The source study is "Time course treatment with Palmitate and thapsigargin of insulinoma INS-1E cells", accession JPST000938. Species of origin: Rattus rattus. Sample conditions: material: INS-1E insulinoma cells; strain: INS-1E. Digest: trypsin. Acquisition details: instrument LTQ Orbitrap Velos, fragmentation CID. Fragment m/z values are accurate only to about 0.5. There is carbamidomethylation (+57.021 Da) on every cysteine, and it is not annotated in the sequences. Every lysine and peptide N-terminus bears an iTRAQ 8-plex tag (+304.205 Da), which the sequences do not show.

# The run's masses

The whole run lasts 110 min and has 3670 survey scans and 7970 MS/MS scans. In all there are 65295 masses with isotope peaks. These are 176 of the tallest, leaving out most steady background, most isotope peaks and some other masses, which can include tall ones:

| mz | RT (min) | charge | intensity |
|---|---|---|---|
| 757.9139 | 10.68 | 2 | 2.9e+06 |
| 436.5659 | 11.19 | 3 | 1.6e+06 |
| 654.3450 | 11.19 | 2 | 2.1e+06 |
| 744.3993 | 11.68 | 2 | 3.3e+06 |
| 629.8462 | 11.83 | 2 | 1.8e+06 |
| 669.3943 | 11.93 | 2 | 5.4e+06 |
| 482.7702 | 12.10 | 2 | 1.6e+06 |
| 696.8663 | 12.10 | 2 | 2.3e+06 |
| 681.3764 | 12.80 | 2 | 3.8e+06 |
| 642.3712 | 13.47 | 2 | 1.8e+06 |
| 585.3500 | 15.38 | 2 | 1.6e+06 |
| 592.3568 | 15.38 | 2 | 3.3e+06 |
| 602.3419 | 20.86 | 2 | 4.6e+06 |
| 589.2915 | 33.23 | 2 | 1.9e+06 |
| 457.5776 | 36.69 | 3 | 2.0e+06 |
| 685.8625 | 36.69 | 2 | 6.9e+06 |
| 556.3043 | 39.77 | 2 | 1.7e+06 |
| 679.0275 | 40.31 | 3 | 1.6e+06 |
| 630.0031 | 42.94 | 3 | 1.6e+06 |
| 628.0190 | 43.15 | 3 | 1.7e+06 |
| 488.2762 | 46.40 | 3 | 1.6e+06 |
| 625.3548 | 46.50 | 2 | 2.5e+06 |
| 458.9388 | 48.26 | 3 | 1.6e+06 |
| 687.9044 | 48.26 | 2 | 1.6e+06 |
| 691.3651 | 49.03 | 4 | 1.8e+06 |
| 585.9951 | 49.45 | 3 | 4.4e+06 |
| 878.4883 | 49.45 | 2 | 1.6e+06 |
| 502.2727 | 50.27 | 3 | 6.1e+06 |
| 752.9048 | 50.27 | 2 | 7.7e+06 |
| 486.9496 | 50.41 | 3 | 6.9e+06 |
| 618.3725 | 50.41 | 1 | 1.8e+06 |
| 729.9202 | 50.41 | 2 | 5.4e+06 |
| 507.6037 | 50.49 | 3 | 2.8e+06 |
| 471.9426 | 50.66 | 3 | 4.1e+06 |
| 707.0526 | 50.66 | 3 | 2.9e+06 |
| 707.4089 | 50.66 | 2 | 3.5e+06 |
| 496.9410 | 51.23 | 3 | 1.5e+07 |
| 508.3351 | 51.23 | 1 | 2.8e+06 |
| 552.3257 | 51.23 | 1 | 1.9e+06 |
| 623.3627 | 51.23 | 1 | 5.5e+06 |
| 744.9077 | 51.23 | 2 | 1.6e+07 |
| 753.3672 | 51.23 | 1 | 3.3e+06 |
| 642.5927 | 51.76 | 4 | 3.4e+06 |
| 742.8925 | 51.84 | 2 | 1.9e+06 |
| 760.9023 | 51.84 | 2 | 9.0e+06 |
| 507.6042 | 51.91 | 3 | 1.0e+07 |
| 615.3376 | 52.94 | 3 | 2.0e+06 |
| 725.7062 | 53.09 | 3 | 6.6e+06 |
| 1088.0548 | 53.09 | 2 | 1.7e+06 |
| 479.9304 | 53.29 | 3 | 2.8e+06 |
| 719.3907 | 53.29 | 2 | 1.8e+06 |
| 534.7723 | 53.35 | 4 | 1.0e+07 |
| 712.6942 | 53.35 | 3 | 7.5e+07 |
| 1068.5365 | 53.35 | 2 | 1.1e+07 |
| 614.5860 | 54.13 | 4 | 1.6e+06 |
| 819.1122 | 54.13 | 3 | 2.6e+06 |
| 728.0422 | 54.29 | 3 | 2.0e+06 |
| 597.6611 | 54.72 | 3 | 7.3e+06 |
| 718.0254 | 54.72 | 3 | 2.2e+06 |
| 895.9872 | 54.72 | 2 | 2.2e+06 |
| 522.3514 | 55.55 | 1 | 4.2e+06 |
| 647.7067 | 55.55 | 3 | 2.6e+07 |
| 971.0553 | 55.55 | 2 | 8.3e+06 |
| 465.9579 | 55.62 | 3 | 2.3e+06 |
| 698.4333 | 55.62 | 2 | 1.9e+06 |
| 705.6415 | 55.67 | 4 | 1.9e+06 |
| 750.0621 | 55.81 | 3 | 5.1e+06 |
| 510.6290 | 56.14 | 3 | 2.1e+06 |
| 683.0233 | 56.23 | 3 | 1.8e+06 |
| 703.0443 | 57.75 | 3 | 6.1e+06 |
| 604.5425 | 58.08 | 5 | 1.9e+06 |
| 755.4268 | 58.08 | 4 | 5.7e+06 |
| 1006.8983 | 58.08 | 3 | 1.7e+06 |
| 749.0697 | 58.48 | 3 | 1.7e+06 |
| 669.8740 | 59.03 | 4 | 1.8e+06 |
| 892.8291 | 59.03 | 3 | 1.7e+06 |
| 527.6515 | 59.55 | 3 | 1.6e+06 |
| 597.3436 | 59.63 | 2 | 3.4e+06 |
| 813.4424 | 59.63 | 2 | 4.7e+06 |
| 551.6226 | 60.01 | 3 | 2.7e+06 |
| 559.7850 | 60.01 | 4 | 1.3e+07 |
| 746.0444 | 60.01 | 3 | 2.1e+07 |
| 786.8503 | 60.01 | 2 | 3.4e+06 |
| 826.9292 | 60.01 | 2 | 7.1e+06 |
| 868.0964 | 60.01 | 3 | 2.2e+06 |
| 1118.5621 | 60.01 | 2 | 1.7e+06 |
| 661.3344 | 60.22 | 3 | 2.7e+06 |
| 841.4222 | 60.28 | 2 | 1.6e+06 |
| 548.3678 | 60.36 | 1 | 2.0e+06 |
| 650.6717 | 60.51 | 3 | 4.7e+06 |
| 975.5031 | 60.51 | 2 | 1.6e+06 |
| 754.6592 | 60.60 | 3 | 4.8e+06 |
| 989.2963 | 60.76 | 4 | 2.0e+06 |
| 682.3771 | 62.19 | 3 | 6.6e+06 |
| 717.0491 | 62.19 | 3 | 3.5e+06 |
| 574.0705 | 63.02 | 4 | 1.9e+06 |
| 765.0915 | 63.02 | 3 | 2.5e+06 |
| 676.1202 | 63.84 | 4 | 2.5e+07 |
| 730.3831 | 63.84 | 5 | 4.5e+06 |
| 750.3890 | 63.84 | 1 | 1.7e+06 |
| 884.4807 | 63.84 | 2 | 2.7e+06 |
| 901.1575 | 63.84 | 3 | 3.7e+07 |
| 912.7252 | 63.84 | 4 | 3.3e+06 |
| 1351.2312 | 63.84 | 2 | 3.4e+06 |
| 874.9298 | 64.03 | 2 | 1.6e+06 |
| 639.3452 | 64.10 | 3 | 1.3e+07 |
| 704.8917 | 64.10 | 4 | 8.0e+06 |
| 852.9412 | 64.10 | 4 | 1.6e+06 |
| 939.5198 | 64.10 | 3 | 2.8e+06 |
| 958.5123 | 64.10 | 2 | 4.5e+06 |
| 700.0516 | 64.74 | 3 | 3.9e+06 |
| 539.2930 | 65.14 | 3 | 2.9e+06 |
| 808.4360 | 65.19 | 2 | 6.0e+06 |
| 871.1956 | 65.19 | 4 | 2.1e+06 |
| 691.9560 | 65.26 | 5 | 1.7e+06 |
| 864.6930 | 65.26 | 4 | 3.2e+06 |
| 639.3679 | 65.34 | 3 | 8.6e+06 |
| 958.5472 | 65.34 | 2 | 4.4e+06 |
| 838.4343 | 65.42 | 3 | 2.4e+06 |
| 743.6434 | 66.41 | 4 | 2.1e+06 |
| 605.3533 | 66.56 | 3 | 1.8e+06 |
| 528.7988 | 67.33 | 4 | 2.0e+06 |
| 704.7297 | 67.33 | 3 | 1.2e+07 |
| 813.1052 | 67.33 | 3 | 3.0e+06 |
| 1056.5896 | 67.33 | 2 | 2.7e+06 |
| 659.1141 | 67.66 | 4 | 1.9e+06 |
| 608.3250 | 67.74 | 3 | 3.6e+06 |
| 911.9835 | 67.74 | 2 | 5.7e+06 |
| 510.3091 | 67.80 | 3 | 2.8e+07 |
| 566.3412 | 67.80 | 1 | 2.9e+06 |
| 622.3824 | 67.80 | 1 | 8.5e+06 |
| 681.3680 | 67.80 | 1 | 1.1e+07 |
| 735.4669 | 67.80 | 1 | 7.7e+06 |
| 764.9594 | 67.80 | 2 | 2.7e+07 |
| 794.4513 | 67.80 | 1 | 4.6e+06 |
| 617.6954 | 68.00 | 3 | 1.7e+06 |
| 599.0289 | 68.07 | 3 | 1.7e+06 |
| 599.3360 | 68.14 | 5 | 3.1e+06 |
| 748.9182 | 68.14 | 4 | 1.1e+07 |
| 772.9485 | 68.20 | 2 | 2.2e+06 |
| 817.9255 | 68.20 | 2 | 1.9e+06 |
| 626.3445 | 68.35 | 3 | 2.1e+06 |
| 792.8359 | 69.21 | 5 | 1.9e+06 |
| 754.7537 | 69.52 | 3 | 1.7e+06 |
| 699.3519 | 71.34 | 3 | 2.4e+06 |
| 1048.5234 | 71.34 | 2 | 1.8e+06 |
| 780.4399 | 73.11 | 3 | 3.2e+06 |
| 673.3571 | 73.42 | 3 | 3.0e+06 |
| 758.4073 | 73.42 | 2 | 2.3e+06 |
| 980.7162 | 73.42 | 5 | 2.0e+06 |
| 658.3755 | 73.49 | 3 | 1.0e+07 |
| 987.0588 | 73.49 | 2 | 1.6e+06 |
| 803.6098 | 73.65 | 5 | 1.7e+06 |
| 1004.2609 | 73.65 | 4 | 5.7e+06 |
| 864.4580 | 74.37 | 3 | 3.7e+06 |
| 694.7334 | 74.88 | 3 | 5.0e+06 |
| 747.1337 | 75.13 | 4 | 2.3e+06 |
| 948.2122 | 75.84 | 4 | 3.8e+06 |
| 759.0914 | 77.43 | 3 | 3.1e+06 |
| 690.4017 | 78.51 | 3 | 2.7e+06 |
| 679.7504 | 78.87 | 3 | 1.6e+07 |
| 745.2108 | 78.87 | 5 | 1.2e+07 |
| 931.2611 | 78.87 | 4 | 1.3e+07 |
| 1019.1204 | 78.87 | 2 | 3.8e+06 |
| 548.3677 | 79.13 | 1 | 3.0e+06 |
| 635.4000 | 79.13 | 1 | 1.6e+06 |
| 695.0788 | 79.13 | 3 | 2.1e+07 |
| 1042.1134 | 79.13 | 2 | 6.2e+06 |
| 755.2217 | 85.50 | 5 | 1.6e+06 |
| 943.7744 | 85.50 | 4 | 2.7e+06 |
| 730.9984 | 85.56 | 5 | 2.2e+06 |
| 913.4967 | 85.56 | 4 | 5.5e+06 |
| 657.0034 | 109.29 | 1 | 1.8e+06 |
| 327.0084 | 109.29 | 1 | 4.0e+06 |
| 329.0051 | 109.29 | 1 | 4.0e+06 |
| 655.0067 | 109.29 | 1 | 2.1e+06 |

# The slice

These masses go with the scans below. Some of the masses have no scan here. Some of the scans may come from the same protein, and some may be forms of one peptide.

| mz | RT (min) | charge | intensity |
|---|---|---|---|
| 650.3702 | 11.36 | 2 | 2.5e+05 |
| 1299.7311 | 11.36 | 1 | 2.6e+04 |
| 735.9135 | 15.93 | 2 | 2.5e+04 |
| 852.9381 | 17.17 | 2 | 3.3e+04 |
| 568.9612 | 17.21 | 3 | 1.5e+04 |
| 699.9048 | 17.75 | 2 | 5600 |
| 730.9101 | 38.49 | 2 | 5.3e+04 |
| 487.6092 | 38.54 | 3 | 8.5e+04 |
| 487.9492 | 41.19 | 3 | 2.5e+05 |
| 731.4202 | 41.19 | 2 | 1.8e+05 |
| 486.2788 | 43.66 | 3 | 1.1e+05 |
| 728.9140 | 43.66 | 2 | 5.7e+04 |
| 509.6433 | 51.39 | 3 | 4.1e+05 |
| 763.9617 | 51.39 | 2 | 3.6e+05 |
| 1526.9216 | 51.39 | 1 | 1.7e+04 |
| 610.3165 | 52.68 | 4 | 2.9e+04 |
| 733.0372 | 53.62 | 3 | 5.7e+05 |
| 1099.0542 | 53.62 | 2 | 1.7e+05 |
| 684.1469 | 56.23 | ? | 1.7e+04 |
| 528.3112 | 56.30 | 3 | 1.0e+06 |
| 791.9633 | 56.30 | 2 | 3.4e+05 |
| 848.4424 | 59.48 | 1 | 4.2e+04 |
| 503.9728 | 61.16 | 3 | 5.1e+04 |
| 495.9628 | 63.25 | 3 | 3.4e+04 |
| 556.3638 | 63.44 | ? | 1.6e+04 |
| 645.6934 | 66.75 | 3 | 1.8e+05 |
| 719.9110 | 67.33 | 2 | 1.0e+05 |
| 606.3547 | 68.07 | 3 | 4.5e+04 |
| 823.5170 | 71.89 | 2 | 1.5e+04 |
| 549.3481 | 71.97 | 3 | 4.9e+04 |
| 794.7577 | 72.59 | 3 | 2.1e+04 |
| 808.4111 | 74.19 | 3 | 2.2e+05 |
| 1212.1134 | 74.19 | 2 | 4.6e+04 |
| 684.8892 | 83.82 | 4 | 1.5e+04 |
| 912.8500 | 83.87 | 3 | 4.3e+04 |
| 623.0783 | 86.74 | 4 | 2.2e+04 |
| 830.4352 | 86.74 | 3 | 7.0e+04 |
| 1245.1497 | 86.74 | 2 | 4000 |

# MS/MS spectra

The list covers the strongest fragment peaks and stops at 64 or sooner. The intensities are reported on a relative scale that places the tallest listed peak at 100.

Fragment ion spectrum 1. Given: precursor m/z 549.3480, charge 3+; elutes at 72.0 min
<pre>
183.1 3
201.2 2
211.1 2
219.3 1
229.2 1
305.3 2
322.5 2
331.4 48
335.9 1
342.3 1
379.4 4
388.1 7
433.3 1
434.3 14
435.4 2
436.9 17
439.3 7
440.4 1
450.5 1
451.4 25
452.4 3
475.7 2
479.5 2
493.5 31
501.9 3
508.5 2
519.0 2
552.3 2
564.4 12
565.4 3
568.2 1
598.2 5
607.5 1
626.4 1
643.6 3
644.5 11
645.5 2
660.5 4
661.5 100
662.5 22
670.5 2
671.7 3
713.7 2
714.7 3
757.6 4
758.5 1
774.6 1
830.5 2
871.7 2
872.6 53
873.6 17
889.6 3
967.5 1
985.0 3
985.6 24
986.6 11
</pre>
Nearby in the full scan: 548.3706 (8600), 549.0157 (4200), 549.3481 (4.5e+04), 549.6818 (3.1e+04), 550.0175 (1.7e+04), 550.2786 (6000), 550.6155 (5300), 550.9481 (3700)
Matched peaks: 331.4 is y3²⁺, 388.1 is y4²⁺, 434.3 is b1, 435.4 is b1 13C, 451.4 is y1, 452.4 is y1 13C, 493.5 is b6²⁺, 501.9 is y6²⁺, 564.4 is y2, 565.4 is y2 13C, 643.6 is y3-H2O, 644.5 is b3, 645.5 is b3 13C, 661.5 is y3, 662.5 is y3 13C, 774.6 is y4, 871.7 is y5-H2O, 872.6 is b5, 873.6 is b5 13C, 889.6 is y5, 985.6 is b6, 986.6 is b6 13C
Proposed peptides:
1) EPILDLPLK (confidence 0.99)

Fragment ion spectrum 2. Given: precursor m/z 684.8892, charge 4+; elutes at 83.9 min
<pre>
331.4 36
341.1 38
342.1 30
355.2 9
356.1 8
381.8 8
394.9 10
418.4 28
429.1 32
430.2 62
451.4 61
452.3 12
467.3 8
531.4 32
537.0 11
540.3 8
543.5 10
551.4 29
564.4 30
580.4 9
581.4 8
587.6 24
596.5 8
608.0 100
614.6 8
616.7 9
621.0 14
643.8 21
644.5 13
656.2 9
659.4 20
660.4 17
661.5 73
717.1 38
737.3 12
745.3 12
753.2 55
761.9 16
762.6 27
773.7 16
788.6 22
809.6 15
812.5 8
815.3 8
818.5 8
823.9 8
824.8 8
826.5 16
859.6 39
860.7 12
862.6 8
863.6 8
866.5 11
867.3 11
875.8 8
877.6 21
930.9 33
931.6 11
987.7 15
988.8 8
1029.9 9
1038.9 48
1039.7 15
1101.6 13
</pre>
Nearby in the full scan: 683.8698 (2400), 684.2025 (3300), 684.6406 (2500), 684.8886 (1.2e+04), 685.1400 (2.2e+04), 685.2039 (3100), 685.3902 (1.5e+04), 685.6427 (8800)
Matched peaks: 331.4 is y3²⁺, 381.8 is y4²⁺, 418.4 is b1, 451.4 is y1, 452.3 is y1 13C, 531.4 is b2, 564.4 is y2, 596.5 is y8²⁺, 608.0 is b8²⁺, 659.4 is b3, 661.5 is y3, 717.1 is b10²⁺, 761.9 is y11²⁺, 762.6 is y4, 773.7 is b11²⁺, 788.6 is b4, 818.5 is y12²⁺, 823.9 is b12²⁺, 859.6 is b5, 860.7 is b5 13C, 875.8 is y13²⁺, 877.6 is y5, 930.9 is b14²⁺, 1038.9 is b16²⁺, 1101.6 is b7
Proposed peptides:
1) ILQEAQNLM(+15.99)ALTNVDTPLK (confidence 0.99)

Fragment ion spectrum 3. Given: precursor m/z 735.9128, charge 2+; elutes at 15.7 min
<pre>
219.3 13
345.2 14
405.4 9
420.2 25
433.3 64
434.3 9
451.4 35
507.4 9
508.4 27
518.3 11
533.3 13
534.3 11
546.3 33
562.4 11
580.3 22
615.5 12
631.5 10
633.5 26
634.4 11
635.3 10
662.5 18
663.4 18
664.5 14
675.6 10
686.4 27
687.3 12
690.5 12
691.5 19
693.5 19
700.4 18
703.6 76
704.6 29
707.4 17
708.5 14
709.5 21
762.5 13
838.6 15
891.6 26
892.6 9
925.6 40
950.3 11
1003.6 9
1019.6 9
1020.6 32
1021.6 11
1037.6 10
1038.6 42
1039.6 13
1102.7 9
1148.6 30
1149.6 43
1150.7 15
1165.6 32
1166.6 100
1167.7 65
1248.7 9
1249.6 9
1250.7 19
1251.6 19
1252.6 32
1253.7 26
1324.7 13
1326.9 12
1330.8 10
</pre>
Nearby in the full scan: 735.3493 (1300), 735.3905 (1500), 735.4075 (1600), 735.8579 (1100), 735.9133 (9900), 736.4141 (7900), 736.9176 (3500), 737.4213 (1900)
Matched peaks: 405.4 is a1, 433.3 is b1, 451.4 is y1, 518.3 is a2, 546.3 is b2, 562.4 is y2-H2O, 580.3 is y2, 615.5 is b3-H2O, 633.5 is b3, 634.4 is b3 13C, 691.5 is y3-H2O, 709.5 is y3, 762.5 is b4, 838.6 is y4, 891.6 is b5, 892.6 is b5 13C, 925.6 is y5, 1003.6 is b6-NH3, 1020.6 is b6, 1021.6 is b6 13C, 1038.6 is y6, 1039.6 is y6 13C
Proposed peptides:
1) QLSEEEK (confidence 0.99)

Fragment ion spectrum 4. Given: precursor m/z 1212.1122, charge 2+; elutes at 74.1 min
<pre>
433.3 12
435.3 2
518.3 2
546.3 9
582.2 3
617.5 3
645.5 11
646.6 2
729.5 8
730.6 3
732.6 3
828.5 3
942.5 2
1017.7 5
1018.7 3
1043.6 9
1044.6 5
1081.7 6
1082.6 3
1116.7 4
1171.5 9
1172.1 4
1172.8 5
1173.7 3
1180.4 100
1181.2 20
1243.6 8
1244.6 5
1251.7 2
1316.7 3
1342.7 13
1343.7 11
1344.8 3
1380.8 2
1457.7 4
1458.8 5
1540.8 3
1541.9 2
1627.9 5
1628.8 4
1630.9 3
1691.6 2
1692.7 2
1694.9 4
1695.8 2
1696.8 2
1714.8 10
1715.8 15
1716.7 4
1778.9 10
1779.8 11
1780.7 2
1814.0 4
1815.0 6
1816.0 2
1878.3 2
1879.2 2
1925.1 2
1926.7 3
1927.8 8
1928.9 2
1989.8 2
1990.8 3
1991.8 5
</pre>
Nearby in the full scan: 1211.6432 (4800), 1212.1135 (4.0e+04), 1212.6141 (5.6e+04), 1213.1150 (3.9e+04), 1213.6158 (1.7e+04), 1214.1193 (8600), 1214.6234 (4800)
Matched peaks: 433.3 is b1, 435.3 is y3, 546.3 is b2, 617.5 is a3, 645.5 is b3, 646.6 is b3 13C, 729.5 is y5, 730.6 is y5 13C, 732.6 is b4, 828.5 is y6, 942.5 is y7, 1043.6 is y8, 1044.6 is y8 13C, 1081.7 is b7, 1082.6 is b7 13C, 1180.4 is b8, 1243.6 is y10, 1244.6 is y10 13C, 1251.7 is b9, 1342.7 is y11, 1343.7 is y11 13C, 1380.8 is b10, 1457.7 is y12, 1458.8 is y12 13C, 1694.9 is b13, 1695.8 is b13 13C, 1778.9 is y15, 1779.8 is y15 13C, 1814.0 is a14
Proposed peptides:
1) QLVSSM(+15.99)DVAETNVFFYPR (confidence 0.99)

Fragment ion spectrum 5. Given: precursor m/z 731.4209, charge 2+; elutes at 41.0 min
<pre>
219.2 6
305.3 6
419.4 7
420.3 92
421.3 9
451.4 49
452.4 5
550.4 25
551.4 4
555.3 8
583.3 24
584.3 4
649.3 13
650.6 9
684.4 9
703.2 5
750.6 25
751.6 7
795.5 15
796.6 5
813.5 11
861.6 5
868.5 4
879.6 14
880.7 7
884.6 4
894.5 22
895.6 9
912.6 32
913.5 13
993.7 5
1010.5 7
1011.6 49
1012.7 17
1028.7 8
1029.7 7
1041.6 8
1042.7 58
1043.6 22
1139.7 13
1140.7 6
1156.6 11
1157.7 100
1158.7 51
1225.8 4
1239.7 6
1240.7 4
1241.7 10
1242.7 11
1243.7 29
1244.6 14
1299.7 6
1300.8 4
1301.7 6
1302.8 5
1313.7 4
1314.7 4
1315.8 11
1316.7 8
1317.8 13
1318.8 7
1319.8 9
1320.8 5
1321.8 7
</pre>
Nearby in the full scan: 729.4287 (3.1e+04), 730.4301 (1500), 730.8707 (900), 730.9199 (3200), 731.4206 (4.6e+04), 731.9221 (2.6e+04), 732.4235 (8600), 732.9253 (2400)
Matched peaks: 420.3 is b1, 421.3 is b1 13C, 451.4 is y1, 452.4 is y1 13C, 550.4 is y2, 551.4 is y2 13C, 555.3 is a2, 583.3 is b2, 584.3 is b2 13C, 684.4 is a3, 750.6 is y4, 751.6 is y4 13C, 795.5 is b4-H2O, 796.6 is b4-H2O 13C, 813.5 is b4, 861.6 is y5-H2O, 879.6 is y5, 880.7 is y5 13C, 884.6 is a5, 894.5 is b5-H2O, 895.6 is b5-H2O 13C, 912.6 is b5, 913.5 is b5 13C, 993.7 is b6-H2O, 1011.6 is b6, 1012.7 is b6 13C, 1042.7 is y6, 1043.6 is y6 13C
Proposed peptides:
1) DYETVVK (confidence 0.99)

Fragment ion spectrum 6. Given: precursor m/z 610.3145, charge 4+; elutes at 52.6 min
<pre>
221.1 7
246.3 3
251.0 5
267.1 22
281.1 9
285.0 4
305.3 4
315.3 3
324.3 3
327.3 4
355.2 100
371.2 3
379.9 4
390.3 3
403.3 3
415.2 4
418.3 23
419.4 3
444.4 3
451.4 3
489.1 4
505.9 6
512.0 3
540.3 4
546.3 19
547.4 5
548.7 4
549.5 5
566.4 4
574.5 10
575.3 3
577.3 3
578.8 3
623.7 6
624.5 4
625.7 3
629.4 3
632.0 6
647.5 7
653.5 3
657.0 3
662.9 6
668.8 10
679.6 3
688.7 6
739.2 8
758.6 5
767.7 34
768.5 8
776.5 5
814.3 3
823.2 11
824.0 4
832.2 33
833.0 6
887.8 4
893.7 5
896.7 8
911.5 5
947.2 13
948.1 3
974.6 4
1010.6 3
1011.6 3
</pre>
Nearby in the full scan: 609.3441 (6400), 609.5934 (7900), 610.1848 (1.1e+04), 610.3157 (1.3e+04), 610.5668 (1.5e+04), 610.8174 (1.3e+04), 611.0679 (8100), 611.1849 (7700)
Matched peaks: 390.3 is a1, 403.3 is y3, 418.3 is b1, 419.4 is b1 13C, 540.3 is y4, 546.3 is b2, 547.4 is b2 13C, 574.5 is y9²⁺, 629.4 is b3-H2O, 647.5 is b3, 653.5 is y5, 668.8 is y17-H2O³⁺ or y17-NH3³⁺, 767.7 is y13²⁺, 776.5 is b4, 823.2 is y14-H2O²⁺, 832.2 is y14²⁺, 896.7 is y15²⁺, 911.5 is y7, 947.2 is y16²⁺, 1010.6 is y8
Proposed peptides:
1) IQTEEGTEVHVEELHVER (confidence 0.99)

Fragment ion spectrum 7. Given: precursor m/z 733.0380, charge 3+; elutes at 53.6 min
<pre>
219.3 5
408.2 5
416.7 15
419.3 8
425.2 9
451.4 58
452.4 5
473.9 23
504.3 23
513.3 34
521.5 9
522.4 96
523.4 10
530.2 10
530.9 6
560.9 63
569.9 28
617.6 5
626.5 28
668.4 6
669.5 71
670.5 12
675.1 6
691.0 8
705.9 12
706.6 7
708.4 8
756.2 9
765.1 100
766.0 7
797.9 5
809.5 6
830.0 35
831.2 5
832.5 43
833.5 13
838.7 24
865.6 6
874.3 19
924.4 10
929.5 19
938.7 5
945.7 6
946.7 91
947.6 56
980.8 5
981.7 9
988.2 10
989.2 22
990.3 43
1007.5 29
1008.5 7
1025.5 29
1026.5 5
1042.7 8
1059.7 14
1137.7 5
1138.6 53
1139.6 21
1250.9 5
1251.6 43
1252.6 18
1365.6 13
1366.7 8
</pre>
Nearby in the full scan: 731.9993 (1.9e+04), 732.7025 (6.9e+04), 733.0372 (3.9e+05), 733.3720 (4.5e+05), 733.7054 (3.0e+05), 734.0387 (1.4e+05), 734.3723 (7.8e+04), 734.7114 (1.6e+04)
Matched peaks: 416.7 is y4²⁺, 419.3 is b1, 451.4 is y1, 452.4 is y1 13C, 473.9 is y5²⁺, 504.3 is b6-H2O²⁺ or y2-H2O, 513.3 is b6²⁺, 522.4 is y2, 523.4 is y2 13C, 530.2 is y6²⁺, 560.9 is b7-H2O²⁺, 569.9 is b7²⁺, 626.5 is b8²⁺, 669.5 is y3, 670.5 is y3 13C, 708.4 is b3, 756.2 is b10-H2O²⁺, 765.1 is b10²⁺, 809.5 is b4, 832.5 is y4, 833.5 is y4 13C, 838.7 is b11²⁺, 874.3 is b12²⁺, 924.4 is b5, 929.5 is y5-NH3, 946.7 is y5, 947.6 is y5 13C, 1007.5 is b6-H2O, 1025.5 is b6, 1026.5 is b6 13C, 1059.7 is y6, 1138.6 is b7, 1139.6 is b7 13C, 1251.6 is b8, 1252.6 is b8 13C, 1365.6 is b9, 1366.7 is b9 13C
Proposed peptides:
1) NCETDTLINYM(+15.99)AK (confidence 0.99)

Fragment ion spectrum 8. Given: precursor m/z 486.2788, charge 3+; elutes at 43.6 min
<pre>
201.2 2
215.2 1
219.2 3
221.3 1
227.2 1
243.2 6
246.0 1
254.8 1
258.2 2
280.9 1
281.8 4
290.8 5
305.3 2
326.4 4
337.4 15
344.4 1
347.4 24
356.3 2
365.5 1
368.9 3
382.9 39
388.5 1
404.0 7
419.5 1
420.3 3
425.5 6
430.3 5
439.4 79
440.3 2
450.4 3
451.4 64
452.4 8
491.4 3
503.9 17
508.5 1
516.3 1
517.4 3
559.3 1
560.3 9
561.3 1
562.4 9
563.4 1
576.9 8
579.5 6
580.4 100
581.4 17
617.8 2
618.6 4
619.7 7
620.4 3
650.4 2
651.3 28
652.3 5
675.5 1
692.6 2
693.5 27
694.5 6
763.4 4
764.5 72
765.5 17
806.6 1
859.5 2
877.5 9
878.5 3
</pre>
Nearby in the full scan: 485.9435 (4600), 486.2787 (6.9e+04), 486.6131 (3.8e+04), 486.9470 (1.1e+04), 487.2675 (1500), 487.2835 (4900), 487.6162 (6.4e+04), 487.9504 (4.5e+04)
Matched peaks: 290.8 is y2²⁺, 347.4 is y3²⁺, 382.9 is b4²⁺, 404.0 is y4²⁺, 420.3 is b1, 430.3 is b5-H2O²⁺, 439.4 is b5²⁺, 451.4 is y1, 452.4 is y1 13C, 491.4 is b2, 503.9 is b6²⁺, 562.4 is y2-H2O, 563.4 is y2-H2O 13C, 580.4 is y2, 581.4 is y2 13C, 651.3 is b3, 652.3 is b3 13C, 693.5 is y3, 694.5 is y3 13C, 764.5 is b4, 765.5 is b4 13C, 859.5 is b5-H2O, 877.5 is b5, 878.5 is b5 13C
Proposed peptides:
1) DACIIEK (confidence 0.90)

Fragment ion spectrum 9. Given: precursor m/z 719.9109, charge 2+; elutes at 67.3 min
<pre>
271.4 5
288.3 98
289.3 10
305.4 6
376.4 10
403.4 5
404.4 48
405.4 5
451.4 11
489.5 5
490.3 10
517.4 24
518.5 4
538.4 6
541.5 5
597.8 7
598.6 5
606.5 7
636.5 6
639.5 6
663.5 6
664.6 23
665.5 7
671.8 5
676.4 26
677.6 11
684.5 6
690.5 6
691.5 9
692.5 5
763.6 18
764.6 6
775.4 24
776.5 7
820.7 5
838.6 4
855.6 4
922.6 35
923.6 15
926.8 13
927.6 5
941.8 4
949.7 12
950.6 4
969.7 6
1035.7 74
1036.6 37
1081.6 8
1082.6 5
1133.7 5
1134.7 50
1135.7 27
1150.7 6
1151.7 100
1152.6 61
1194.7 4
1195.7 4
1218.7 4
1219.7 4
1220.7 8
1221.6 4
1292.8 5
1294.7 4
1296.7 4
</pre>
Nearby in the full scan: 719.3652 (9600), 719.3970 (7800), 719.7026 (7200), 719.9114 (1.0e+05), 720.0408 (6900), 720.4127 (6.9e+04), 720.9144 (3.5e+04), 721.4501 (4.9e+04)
Matched peaks: 271.4 is y2-NH3, 288.3 is y2, 376.4 is a1, 403.4 is y3, 404.4 is b1, 405.4 is b1 13C, 489.5 is a2, 490.3 is y4, 517.4 is b2, 636.5 is a3, 664.6 is b3, 665.5 is b3 13C, 676.4 is y6, 763.6 is b4, 764.6 is b4 13C, 775.4 is y7, 776.5 is y7 13C, 820.7 is b5, 922.6 is y8, 923.6 is y8 13C, 949.7 is b6, 950.6 is b6 13C, 1035.7 is y9, 1133.7 is b8-H2O, 1151.7 is b8, 1152.6 is b8 13C
Proposed peptides:
1) VLFVGESDIR (confidence 0.99)

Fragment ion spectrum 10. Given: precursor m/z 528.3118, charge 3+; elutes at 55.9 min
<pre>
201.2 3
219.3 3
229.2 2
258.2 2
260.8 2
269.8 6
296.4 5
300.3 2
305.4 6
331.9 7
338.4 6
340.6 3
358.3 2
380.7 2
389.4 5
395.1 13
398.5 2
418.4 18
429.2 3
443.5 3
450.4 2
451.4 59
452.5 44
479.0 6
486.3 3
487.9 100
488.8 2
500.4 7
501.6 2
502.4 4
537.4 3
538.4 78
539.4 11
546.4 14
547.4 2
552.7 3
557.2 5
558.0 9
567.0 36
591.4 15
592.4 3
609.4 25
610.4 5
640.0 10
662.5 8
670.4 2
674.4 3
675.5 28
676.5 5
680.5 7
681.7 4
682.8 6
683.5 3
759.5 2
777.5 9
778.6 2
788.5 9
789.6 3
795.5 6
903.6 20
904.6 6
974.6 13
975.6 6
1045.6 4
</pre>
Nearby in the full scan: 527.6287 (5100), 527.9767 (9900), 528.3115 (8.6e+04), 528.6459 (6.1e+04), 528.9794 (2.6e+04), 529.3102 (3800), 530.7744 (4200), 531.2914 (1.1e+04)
Matched peaks: 395.1 is b4²⁺, 418.4 is b1, 451.4 is y1, 487.9 is b6²⁺, 538.4 is y2, 539.4 is y2 13C, 546.4 is b2, 547.4 is b2 13C, 558.0 is b8-H2O²⁺, 567.0 is b8²⁺, 591.4 is y3-H2O, 609.4 is y3, 610.4 is y3 13C, 662.5 is y4-H2O, 675.5 is b3, 676.5 is b3 13C, 680.5 is y4, 777.5 is y5-H2O, 778.6 is y5-H2O 13C, 788.5 is b4, 789.6 is b4 13C, 795.5 is y5, 903.6 is b5, 904.6 is b5 13C, 974.6 is b6, 975.6 is b6 13C, 1045.6 is b7
Proposed peptides:
1) LQELDAASK (confidence 0.99)

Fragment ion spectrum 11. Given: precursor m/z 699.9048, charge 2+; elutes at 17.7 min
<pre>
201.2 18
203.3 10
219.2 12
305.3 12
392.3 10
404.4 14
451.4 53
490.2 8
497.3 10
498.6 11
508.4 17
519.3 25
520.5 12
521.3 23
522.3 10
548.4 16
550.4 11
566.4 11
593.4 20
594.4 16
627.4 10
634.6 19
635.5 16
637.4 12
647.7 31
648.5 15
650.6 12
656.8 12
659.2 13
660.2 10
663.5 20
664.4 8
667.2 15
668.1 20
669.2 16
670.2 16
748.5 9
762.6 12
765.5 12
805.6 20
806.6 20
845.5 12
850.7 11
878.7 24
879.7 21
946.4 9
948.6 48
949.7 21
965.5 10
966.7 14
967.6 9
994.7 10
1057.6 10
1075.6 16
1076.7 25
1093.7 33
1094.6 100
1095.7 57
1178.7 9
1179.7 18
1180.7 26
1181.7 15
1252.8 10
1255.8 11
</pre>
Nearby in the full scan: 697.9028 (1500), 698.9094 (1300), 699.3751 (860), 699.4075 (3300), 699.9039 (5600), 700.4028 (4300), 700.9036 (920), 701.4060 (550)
Matched peaks: -
Proposed peptides: not identified

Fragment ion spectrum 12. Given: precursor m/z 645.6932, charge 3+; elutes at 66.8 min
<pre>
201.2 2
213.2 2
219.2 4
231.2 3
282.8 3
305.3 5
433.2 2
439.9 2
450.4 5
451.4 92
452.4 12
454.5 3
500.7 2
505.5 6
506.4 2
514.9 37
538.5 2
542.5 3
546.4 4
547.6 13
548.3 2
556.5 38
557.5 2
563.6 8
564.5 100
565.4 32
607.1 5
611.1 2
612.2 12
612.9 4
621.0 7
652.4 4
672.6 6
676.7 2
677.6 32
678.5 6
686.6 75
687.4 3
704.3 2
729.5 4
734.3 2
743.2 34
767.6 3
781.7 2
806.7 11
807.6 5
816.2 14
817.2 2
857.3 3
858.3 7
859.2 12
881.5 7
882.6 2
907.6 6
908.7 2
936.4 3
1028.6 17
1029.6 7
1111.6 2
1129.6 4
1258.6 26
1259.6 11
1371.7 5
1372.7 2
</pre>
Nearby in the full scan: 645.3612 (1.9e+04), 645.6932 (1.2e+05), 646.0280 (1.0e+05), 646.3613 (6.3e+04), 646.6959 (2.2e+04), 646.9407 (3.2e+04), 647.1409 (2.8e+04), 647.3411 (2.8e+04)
Matched peaks: 282.8 is y2²⁺, 451.4 is y1, 452.4 is y1 13C, 454.5 is y5²⁺, 505.5 is b2, 506.4 is b2 13C, 514.9 is b6²⁺, 546.4 is y2-H2O, 556.5 is b7-H2O²⁺, 564.5 is y2, 621.0 is b8-H2O²⁺, 652.4 is b3, 677.6 is y3, 678.5 is y3 13C, 686.6 is b9²⁺, 743.2 is b10²⁺, 767.6 is b4, 806.7 is y4, 807.6 is y4 13C, 881.5 is b5, 882.6 is b5 13C, 907.6 is y5, 908.7 is y5 13C, 1028.6 is b6, 1029.6 is b6 13C, 1111.6 is b7-H2O, 1129.6 is b7, 1258.6 is b8, 1259.6 is b8 13C, 1371.7 is b9, 1372.7 is b9 13C
Proposed peptides:
1) SIM(+15.99)DNFTEIIK (confidence 0.99)

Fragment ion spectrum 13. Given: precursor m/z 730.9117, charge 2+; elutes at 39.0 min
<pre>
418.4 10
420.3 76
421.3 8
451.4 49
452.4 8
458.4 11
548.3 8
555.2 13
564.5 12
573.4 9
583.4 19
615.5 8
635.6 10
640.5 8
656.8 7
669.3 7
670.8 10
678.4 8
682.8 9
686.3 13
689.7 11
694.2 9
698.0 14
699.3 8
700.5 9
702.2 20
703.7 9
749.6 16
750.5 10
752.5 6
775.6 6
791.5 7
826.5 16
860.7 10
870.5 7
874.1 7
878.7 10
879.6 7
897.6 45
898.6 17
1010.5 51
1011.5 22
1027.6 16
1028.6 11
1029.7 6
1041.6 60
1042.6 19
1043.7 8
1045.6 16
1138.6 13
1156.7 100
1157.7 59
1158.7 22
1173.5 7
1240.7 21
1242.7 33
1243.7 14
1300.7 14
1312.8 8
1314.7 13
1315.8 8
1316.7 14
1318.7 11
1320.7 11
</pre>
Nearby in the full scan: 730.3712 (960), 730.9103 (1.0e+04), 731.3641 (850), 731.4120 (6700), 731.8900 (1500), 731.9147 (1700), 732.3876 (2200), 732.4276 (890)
Matched peaks: 420.3 is b1, 421.3 is b1 13C, 451.4 is y1, 452.4 is y1 13C, 564.5 is y2, 583.4 is b2, 635.6 is y3, 749.6 is y4, 750.5 is y4 13C, 826.5 is b4, 878.7 is y5, 897.6 is b5, 898.6 is b5 13C, 1010.5 is b6, 1011.5 is b6 13C, 1041.6 is y6, 1042.6 is y6 13C
Proposed peptides:
1) DYENAIK (confidence 0.99)

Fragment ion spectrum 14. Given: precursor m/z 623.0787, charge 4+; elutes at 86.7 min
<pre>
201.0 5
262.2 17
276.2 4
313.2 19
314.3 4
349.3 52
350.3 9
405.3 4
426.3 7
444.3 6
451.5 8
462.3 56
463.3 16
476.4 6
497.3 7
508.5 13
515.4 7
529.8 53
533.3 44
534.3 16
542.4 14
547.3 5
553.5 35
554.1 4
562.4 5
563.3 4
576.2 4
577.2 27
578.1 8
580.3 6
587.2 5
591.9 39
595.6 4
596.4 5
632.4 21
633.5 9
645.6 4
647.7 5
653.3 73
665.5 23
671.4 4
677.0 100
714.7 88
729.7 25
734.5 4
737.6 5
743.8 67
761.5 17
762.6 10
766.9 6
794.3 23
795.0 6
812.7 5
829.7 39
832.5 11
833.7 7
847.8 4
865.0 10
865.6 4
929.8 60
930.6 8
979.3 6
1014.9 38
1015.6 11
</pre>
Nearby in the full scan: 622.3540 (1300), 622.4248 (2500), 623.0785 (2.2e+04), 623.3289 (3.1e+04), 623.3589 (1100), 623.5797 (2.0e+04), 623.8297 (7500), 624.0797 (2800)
Matched peaks: 262.2 is y2, 349.3 is y3, 350.3 is y3 13C, 444.3 is y4-H2O, 462.3 is y4, 463.3 is y4 13C, 515.4 is y5-H2O, 533.3 is y5, 534.3 is y5 13C, 542.4 is b7²⁺, 591.9 is b8²⁺, 632.4 is y6, 633.5 is y6 13C, 665.5 is b9²⁺, 729.7 is b10²⁺, 761.5 is y7, 762.6 is y7 13C, 794.3 is b11²⁺, 829.7 is b12²⁺, 832.5 is y8, 833.7 is y8 13C, 865.0 is b13²⁺, 929.8 is b14²⁺, 979.3 is b15²⁺, 1014.9 is b16²⁺
Proposed peptides:
1) LHDNVEAVFQEAAEVALSSR (confidence 0.99)

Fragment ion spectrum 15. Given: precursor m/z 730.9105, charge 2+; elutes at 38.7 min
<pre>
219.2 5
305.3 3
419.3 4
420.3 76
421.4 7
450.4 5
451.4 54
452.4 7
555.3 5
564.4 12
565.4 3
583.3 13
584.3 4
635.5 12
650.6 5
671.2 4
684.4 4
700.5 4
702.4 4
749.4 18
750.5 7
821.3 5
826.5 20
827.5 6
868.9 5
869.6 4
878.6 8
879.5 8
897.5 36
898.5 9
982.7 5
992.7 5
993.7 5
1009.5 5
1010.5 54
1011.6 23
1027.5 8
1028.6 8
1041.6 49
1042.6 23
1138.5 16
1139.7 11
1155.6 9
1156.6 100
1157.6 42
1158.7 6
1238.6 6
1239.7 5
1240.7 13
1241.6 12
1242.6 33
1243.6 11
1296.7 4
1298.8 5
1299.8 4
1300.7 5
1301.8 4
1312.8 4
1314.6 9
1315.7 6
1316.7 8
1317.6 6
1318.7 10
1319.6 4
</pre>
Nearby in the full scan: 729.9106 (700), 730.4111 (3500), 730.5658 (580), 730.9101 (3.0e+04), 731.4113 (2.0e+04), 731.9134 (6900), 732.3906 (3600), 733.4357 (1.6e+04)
The same precursor as scan 13 and at about the same time. Recurring here: that scan's b5, b6, y1, y2, y3, y4, y5 and y6.
Matched peaks: 420.3 is b1, 421.4 is b1 13C, 451.4 is y1, 452.4 is y1 13C, 555.3 is a2, 564.4 is y2, 583.3 is b2, 584.3 is b2 13C, 635.5 is y3, 684.4 is a3, 749.4 is y4, 750.5 is y4 13C, 826.5 is b4, 827.5 is b4 13C, 878.6 is y5, 897.5 is b5, 898.5 is b5 13C, 992.7 is b6-H2O, 1010.5 is b6, 1011.6 is b6 13C, 1041.6 is y6, 1042.6 is y6 13C
Proposed peptides:
1) DYENAIK (confidence 0.99)

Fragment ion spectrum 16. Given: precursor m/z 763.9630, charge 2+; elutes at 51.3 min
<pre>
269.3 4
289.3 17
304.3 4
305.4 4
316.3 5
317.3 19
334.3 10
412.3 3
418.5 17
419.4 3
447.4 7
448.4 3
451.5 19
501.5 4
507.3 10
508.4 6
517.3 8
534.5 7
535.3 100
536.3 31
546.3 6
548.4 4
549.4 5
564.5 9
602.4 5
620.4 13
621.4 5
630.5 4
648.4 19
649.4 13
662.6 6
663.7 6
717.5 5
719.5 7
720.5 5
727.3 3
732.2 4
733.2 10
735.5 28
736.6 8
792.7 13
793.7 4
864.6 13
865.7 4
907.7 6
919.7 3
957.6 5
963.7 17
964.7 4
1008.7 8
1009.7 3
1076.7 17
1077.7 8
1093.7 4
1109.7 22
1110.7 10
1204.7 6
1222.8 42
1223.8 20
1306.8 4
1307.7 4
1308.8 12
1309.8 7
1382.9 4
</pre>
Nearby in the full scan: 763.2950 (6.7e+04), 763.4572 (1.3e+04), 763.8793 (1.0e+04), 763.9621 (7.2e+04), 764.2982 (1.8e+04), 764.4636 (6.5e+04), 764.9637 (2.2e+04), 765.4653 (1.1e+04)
Matched peaks: 418.5 is b1, 419.4 is b1 13C, 451.5 is y1, 501.5 is b2-H2O, 564.5 is y2, 602.4 is b3-H2O, 620.4 is b3, 621.4 is b3 13C, 663.7 is y3, 717.5 is b4-H2O, 735.5 is b4, 736.6 is b4 13C, 792.7 is y4, 793.7 is y4 13C, 864.6 is b5, 865.7 is b5 13C, 907.7 is y5, 963.7 is b6, 964.7 is b6 13C, 1008.7 is y6, 1009.7 is y6 13C, 1076.7 is b7, 1077.7 is b7 13C, 1109.7 is y7, 1110.7 is y7 13C
Proposed peptides:
1) LTTDEVIK (confidence 0.99)

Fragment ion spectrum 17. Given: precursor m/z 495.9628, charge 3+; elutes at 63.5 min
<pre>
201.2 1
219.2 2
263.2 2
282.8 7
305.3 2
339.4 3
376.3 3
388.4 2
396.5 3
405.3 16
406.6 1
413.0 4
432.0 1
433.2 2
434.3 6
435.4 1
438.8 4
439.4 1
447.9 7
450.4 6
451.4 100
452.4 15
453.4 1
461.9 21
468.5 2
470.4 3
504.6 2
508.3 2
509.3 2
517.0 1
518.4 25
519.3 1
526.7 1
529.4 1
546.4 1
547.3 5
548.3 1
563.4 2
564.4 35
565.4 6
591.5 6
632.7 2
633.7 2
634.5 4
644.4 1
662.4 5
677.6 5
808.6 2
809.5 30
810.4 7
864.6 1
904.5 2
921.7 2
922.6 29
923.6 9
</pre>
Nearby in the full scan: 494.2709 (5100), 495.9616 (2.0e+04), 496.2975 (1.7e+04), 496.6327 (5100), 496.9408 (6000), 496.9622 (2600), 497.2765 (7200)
Matched peaks: 282.8 is y2²⁺, 339.4 is y3²⁺, 396.5 is b4-H2O²⁺, 405.3 is b4²⁺, 413.0 is y4²⁺, 451.4 is y1, 452.4 is y1 13C, 470.4 is y5²⁺, 518.4 is b6²⁺, 547.3 is b2, 548.3 is b2 13C, 564.4 is y2, 565.4 is y2 13C, 634.5 is a3, 662.4 is b3, 677.6 is y3, 809.5 is b4, 810.4 is b4 13C, 922.6 is b5, 923.6 is b5 13C
Proposed peptides:
1) EIDM(+15.99)LLK (confidence 0.90)

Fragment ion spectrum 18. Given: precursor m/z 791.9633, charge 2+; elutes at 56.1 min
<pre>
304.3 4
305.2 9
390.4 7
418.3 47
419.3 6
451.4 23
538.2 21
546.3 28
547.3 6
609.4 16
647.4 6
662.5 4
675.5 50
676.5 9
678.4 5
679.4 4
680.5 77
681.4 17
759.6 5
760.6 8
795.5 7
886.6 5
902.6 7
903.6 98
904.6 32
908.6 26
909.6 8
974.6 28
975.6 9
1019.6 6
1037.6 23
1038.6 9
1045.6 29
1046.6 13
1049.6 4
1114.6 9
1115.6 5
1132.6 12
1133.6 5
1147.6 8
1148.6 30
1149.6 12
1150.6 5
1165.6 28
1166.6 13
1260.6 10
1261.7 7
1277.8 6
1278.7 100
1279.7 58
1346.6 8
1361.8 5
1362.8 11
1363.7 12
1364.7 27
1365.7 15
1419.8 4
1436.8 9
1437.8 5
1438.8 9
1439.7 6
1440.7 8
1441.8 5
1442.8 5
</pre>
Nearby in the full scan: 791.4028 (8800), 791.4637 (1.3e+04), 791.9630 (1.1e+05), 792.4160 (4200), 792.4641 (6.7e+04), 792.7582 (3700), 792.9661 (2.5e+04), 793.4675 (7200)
The same neutral mass as scan 10, in a different charge state and at about the same time. Recurring here: scan 10's b3, b5, b6, b7, y1, y3, y4 and y5.
Matched peaks: 390.4 is a1, 418.3 is b1, 419.3 is b1 13C, 451.4 is y1, 546.3 is b2, 547.3 is b2 13C, 609.4 is y3, 647.4 is a3, 662.5 is y4-H2O, 675.5 is b3, 676.5 is b3 13C, 680.5 is y4, 681.4 is y4 13C, 760.6 is a4, 795.5 is y5, 886.6 is b5-NH3, 903.6 is b5, 904.6 is b5 13C, 908.6 is y6, 909.6 is y6 13C, 974.6 is b6, 975.6 is b6 13C, 1019.6 is y7-H2O, 1037.6 is y7, 1038.6 is y7 13C, 1045.6 is b7, 1046.6 is b7 13C, 1114.6 is b8-H2O, 1132.6 is b8, 1133.6 is b8 13C, 1147.6 is y8-H2O, 1148.6 is y8-NH3, 1149.6 is y8-NH3 13C, 1165.6 is y8, 1166.6 is y8 13C
Proposed peptides:
1) LQELDAASK (confidence 0.99)

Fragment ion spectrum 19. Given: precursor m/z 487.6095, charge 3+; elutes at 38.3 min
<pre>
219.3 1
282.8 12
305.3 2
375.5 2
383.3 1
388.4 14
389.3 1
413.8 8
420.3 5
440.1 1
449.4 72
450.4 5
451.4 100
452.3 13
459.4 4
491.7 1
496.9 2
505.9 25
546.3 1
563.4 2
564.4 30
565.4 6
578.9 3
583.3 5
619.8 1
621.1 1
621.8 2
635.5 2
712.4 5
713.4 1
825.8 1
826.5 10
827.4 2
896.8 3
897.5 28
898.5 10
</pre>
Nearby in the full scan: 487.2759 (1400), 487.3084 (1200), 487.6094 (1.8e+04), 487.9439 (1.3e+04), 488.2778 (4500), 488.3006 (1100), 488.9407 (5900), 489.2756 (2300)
Same neutral mass as scan 15, in a different charge state and at about the same time. Recurring here: that scan's b1, b2, b4, b5, y1 and y2.
Matched peaks: 282.8 is y2²⁺, 375.5 is y4²⁺, 413.8 is b4²⁺, 420.3 is b1, 449.4 is b5²⁺, 451.4 is y1, 452.3 is y1 13C, 505.9 is b6²⁺, 564.4 is y2, 583.3 is b2, 712.4 is b3, 713.4 is b3 13C, 826.5 is b4, 827.4 is b4 13C, 897.5 is b5, 898.5 is b5 13C
Proposed peptides:
1) DYENAIK (confidence 0.99)

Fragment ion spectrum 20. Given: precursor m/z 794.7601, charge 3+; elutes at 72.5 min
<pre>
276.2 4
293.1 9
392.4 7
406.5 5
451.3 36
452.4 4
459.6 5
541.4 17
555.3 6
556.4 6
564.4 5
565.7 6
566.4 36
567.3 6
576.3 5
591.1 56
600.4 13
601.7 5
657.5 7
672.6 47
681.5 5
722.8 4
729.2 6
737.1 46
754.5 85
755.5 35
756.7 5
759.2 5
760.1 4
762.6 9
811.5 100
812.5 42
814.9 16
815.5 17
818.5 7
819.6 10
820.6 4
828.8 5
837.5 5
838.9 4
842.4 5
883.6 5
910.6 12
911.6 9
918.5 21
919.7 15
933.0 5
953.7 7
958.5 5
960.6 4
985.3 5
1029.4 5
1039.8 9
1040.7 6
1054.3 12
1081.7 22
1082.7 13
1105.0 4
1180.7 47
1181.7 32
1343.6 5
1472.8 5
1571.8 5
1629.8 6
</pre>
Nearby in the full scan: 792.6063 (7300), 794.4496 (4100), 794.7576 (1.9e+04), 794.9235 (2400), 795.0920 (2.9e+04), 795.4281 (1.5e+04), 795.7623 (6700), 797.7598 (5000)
Matched peaks: 276.2 is y2, 541.4 is b8²⁺, 591.1 is b9²⁺, 600.4 is y6, 657.5 is y7, 672.6 is b10²⁺, 737.1 is b11²⁺, 754.5 is y8, 755.5 is y8 13C, 811.5 is y9, 812.5 is y9 13C, 814.9 is b13²⁺, 819.6 is b6, 820.6 is b6 13C, 910.6 is y10, 918.5 is b7, 919.7 is b7 13C, 1039.8 is y11, 1040.7 is y11 13C, 1054.3 is b19²⁺, 1081.7 is b8, 1082.7 is b8 13C, 1180.7 is b9, 1181.7 is b9 13C, 1343.6 is b10, 1472.8 is b11, 1571.8 is b12
Proposed peptides:
1) AGSLADVYVYEVGPGPGGITR (confidence 0.99)

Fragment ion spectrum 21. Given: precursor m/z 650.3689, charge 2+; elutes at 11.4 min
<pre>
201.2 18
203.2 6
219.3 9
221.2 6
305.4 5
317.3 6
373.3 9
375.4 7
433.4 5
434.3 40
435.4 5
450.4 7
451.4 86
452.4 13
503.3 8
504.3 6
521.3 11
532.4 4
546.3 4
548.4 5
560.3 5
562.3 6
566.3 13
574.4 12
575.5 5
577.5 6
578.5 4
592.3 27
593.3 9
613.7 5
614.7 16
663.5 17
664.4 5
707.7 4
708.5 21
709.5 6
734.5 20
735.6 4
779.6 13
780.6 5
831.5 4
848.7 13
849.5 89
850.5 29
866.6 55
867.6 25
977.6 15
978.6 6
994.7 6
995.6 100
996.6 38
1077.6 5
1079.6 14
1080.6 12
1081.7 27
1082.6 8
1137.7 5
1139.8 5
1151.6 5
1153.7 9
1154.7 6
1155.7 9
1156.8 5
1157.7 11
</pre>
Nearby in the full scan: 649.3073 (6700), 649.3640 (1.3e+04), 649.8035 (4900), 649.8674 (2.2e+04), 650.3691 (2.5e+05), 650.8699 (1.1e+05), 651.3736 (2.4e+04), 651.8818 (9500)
Matched peaks: 433.4 is y1-H2O, 434.3 is b1, 435.4 is b1 13C, 451.4 is y1, 452.4 is y1 13C, 503.3 is b2-H2O, 521.3 is b2, 548.4 is y2-H2O, 574.4 is b3-H2O, 575.5 is b3-H2O 13C, 592.3 is b3, 593.3 is b3 13C, 663.5 is b4, 664.4 is b4 13C, 708.5 is y4, 709.5 is y4 13C, 734.5 is b5, 735.6 is b5 13C, 779.6 is y5, 780.6 is y5 13C, 831.5 is b6-H2O, 849.5 is b6, 850.5 is b6 13C, 866.6 is y6, 867.6 is y6 13C
Proposed peptides:
1) ESAAADK (confidence 0.98)

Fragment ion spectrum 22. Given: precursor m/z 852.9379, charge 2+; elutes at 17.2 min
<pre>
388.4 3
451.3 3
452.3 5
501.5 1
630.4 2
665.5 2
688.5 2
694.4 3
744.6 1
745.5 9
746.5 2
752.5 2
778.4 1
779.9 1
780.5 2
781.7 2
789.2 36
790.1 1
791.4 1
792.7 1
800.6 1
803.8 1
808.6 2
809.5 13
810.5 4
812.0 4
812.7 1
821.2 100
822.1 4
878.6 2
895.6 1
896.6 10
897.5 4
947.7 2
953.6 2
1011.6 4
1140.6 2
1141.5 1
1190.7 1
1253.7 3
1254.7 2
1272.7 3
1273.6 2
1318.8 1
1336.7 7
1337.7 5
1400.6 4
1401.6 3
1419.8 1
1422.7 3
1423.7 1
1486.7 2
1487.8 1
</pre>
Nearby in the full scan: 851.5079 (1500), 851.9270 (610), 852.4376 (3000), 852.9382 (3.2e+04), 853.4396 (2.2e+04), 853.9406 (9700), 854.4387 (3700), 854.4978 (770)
Matched peaks: 451.3 is y1, 452.3 is b1, 694.4 is b3, 752.5 is y4, 809.5 is b4 or y5, 896.6 is y6, 897.5 is y6 13C, 953.6 is b6, 1011.6 is y7, 1140.6 is y8, 1141.5 is y8 13C, 1253.7 is y9
Proposed peptides:
1) M(+15.99)IEDSGPGM(+15.99)K (confidence 0.90)

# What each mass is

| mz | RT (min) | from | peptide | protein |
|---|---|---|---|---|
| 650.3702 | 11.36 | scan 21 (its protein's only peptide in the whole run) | ESAAADK | Ndufs3 (rests on one peptide) |
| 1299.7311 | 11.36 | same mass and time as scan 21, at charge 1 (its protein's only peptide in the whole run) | ESAAADK | Ndufs3 (rests on one peptide) |
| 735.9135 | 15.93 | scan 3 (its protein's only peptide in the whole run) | QLSEEEK | Bscl2 (or a close relative) (rests on one peptide) |
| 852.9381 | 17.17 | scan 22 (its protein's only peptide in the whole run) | M(+15.99)IEDSGPGM(+15.99)K | Vps45 (rests on one peptide) |
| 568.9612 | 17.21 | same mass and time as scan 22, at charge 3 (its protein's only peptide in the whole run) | M(+15.99)IEDSGPGM(+15.99)K | Vps45 (rests on one peptide) |
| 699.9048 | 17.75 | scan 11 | unknown | - |
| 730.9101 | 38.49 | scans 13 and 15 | DYENAIK | Ppp5c |
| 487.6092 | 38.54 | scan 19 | DYENAIK | Ppp5c |
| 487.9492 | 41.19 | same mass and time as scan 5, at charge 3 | DYETVVK | Ppp5c |
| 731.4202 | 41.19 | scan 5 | DYETVVK | Ppp5c |
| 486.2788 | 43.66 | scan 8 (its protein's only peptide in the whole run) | DACIIEK | Cox17 (rests on one peptide) |
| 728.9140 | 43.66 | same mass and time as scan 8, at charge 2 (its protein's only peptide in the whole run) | DACIIEK | Cox17 (rests on one peptide) |
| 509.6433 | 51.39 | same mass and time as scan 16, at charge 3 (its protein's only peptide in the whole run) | LTTDEVIK | Ppm1g (rests on one peptide) |
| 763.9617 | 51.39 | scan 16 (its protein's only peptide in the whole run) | LTTDEVIK | Ppm1g (rests on one peptide) |
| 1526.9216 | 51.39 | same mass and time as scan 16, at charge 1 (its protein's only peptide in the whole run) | LTTDEVIK | Ppm1g (rests on one peptide) |
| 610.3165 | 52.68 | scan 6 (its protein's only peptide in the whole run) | IQTEEGTEVHVEELHVER | Zfp131 (rests on one peptide) |
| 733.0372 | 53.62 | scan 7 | NCETDTLINYM(+15.99)AK | Sec24c |
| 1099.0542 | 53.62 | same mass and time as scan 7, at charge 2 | NCETDTLINYM(+15.99)AK | Sec24c |
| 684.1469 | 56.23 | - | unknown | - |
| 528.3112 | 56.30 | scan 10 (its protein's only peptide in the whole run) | LQELDAASK | Cltb (rests on one peptide) |
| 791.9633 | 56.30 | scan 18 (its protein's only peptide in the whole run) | LQELDAASK | Cltb (rests on one peptide) |
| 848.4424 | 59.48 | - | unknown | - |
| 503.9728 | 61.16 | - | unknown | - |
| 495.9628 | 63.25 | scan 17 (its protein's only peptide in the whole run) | EIDM(+15.99)LLK | Pdcd4 (rests on one peptide) |
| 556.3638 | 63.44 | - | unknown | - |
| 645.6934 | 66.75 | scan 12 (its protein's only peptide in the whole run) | SIM(+15.99)DNFTEIIK | Med22 (rests on one peptide) |
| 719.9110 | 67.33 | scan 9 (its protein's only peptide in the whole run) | VLFVGESDIR | HCLS1-binding protein 3 (A6HAL7) (rests on one peptide) |
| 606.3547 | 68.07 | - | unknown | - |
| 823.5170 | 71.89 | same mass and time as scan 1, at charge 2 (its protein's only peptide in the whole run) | EPILDLPLK | Inpp5b (rests on one peptide) |
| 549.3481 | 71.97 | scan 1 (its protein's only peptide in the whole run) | EPILDLPLK | Inpp5b (rests on one peptide) |
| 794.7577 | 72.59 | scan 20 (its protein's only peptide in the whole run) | AGSLADVYVYEVGPGPGGITR | Tfb1m (rests on one peptide) |
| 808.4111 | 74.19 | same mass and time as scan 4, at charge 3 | QLVSSM(+15.99)DVAETNVFFYPR | Sec24c |
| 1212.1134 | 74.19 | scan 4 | QLVSSM(+15.99)DVAETNVFFYPR | Sec24c |
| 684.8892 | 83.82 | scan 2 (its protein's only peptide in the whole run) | ILQEAQNLM(+15.99)ALTNVDTPLK | Cdc5l (rests on one peptide) |
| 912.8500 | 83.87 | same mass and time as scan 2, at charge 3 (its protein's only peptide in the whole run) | ILQEAQNLM(+15.99)ALTNVDTPLK | Cdc5l (rests on one peptide) |
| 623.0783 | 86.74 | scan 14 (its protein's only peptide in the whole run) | LHDNVEAVFQEAAEVALSSR | Rhod (rests on one peptide) |
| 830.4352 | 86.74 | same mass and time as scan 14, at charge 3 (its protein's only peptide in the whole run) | LHDNVEAVFQEAAEVALSSR | Rhod (rests on one peptide) |
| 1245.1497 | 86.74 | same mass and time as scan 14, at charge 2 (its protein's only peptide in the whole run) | LHDNVEAVFQEAAEVALSSR | Rhod (rests on one peptide) |

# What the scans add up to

- Scans 4 and 7: 2 peptides of SEC24 homolog C, COPII coat complex component (Sec24c, A0A0G2K626, Rattus norvegicus). These scans cover residues 865-877 and 957-974 of its 1118 residues.
- Scans 5, 13, 15 and 19: 2 peptides of Serine/threonine-protein phosphatase 5 (Ppp5c, P53042, Rattus norvegicus). These scans cover residues 43-49 and 118-124 of its 499 residues.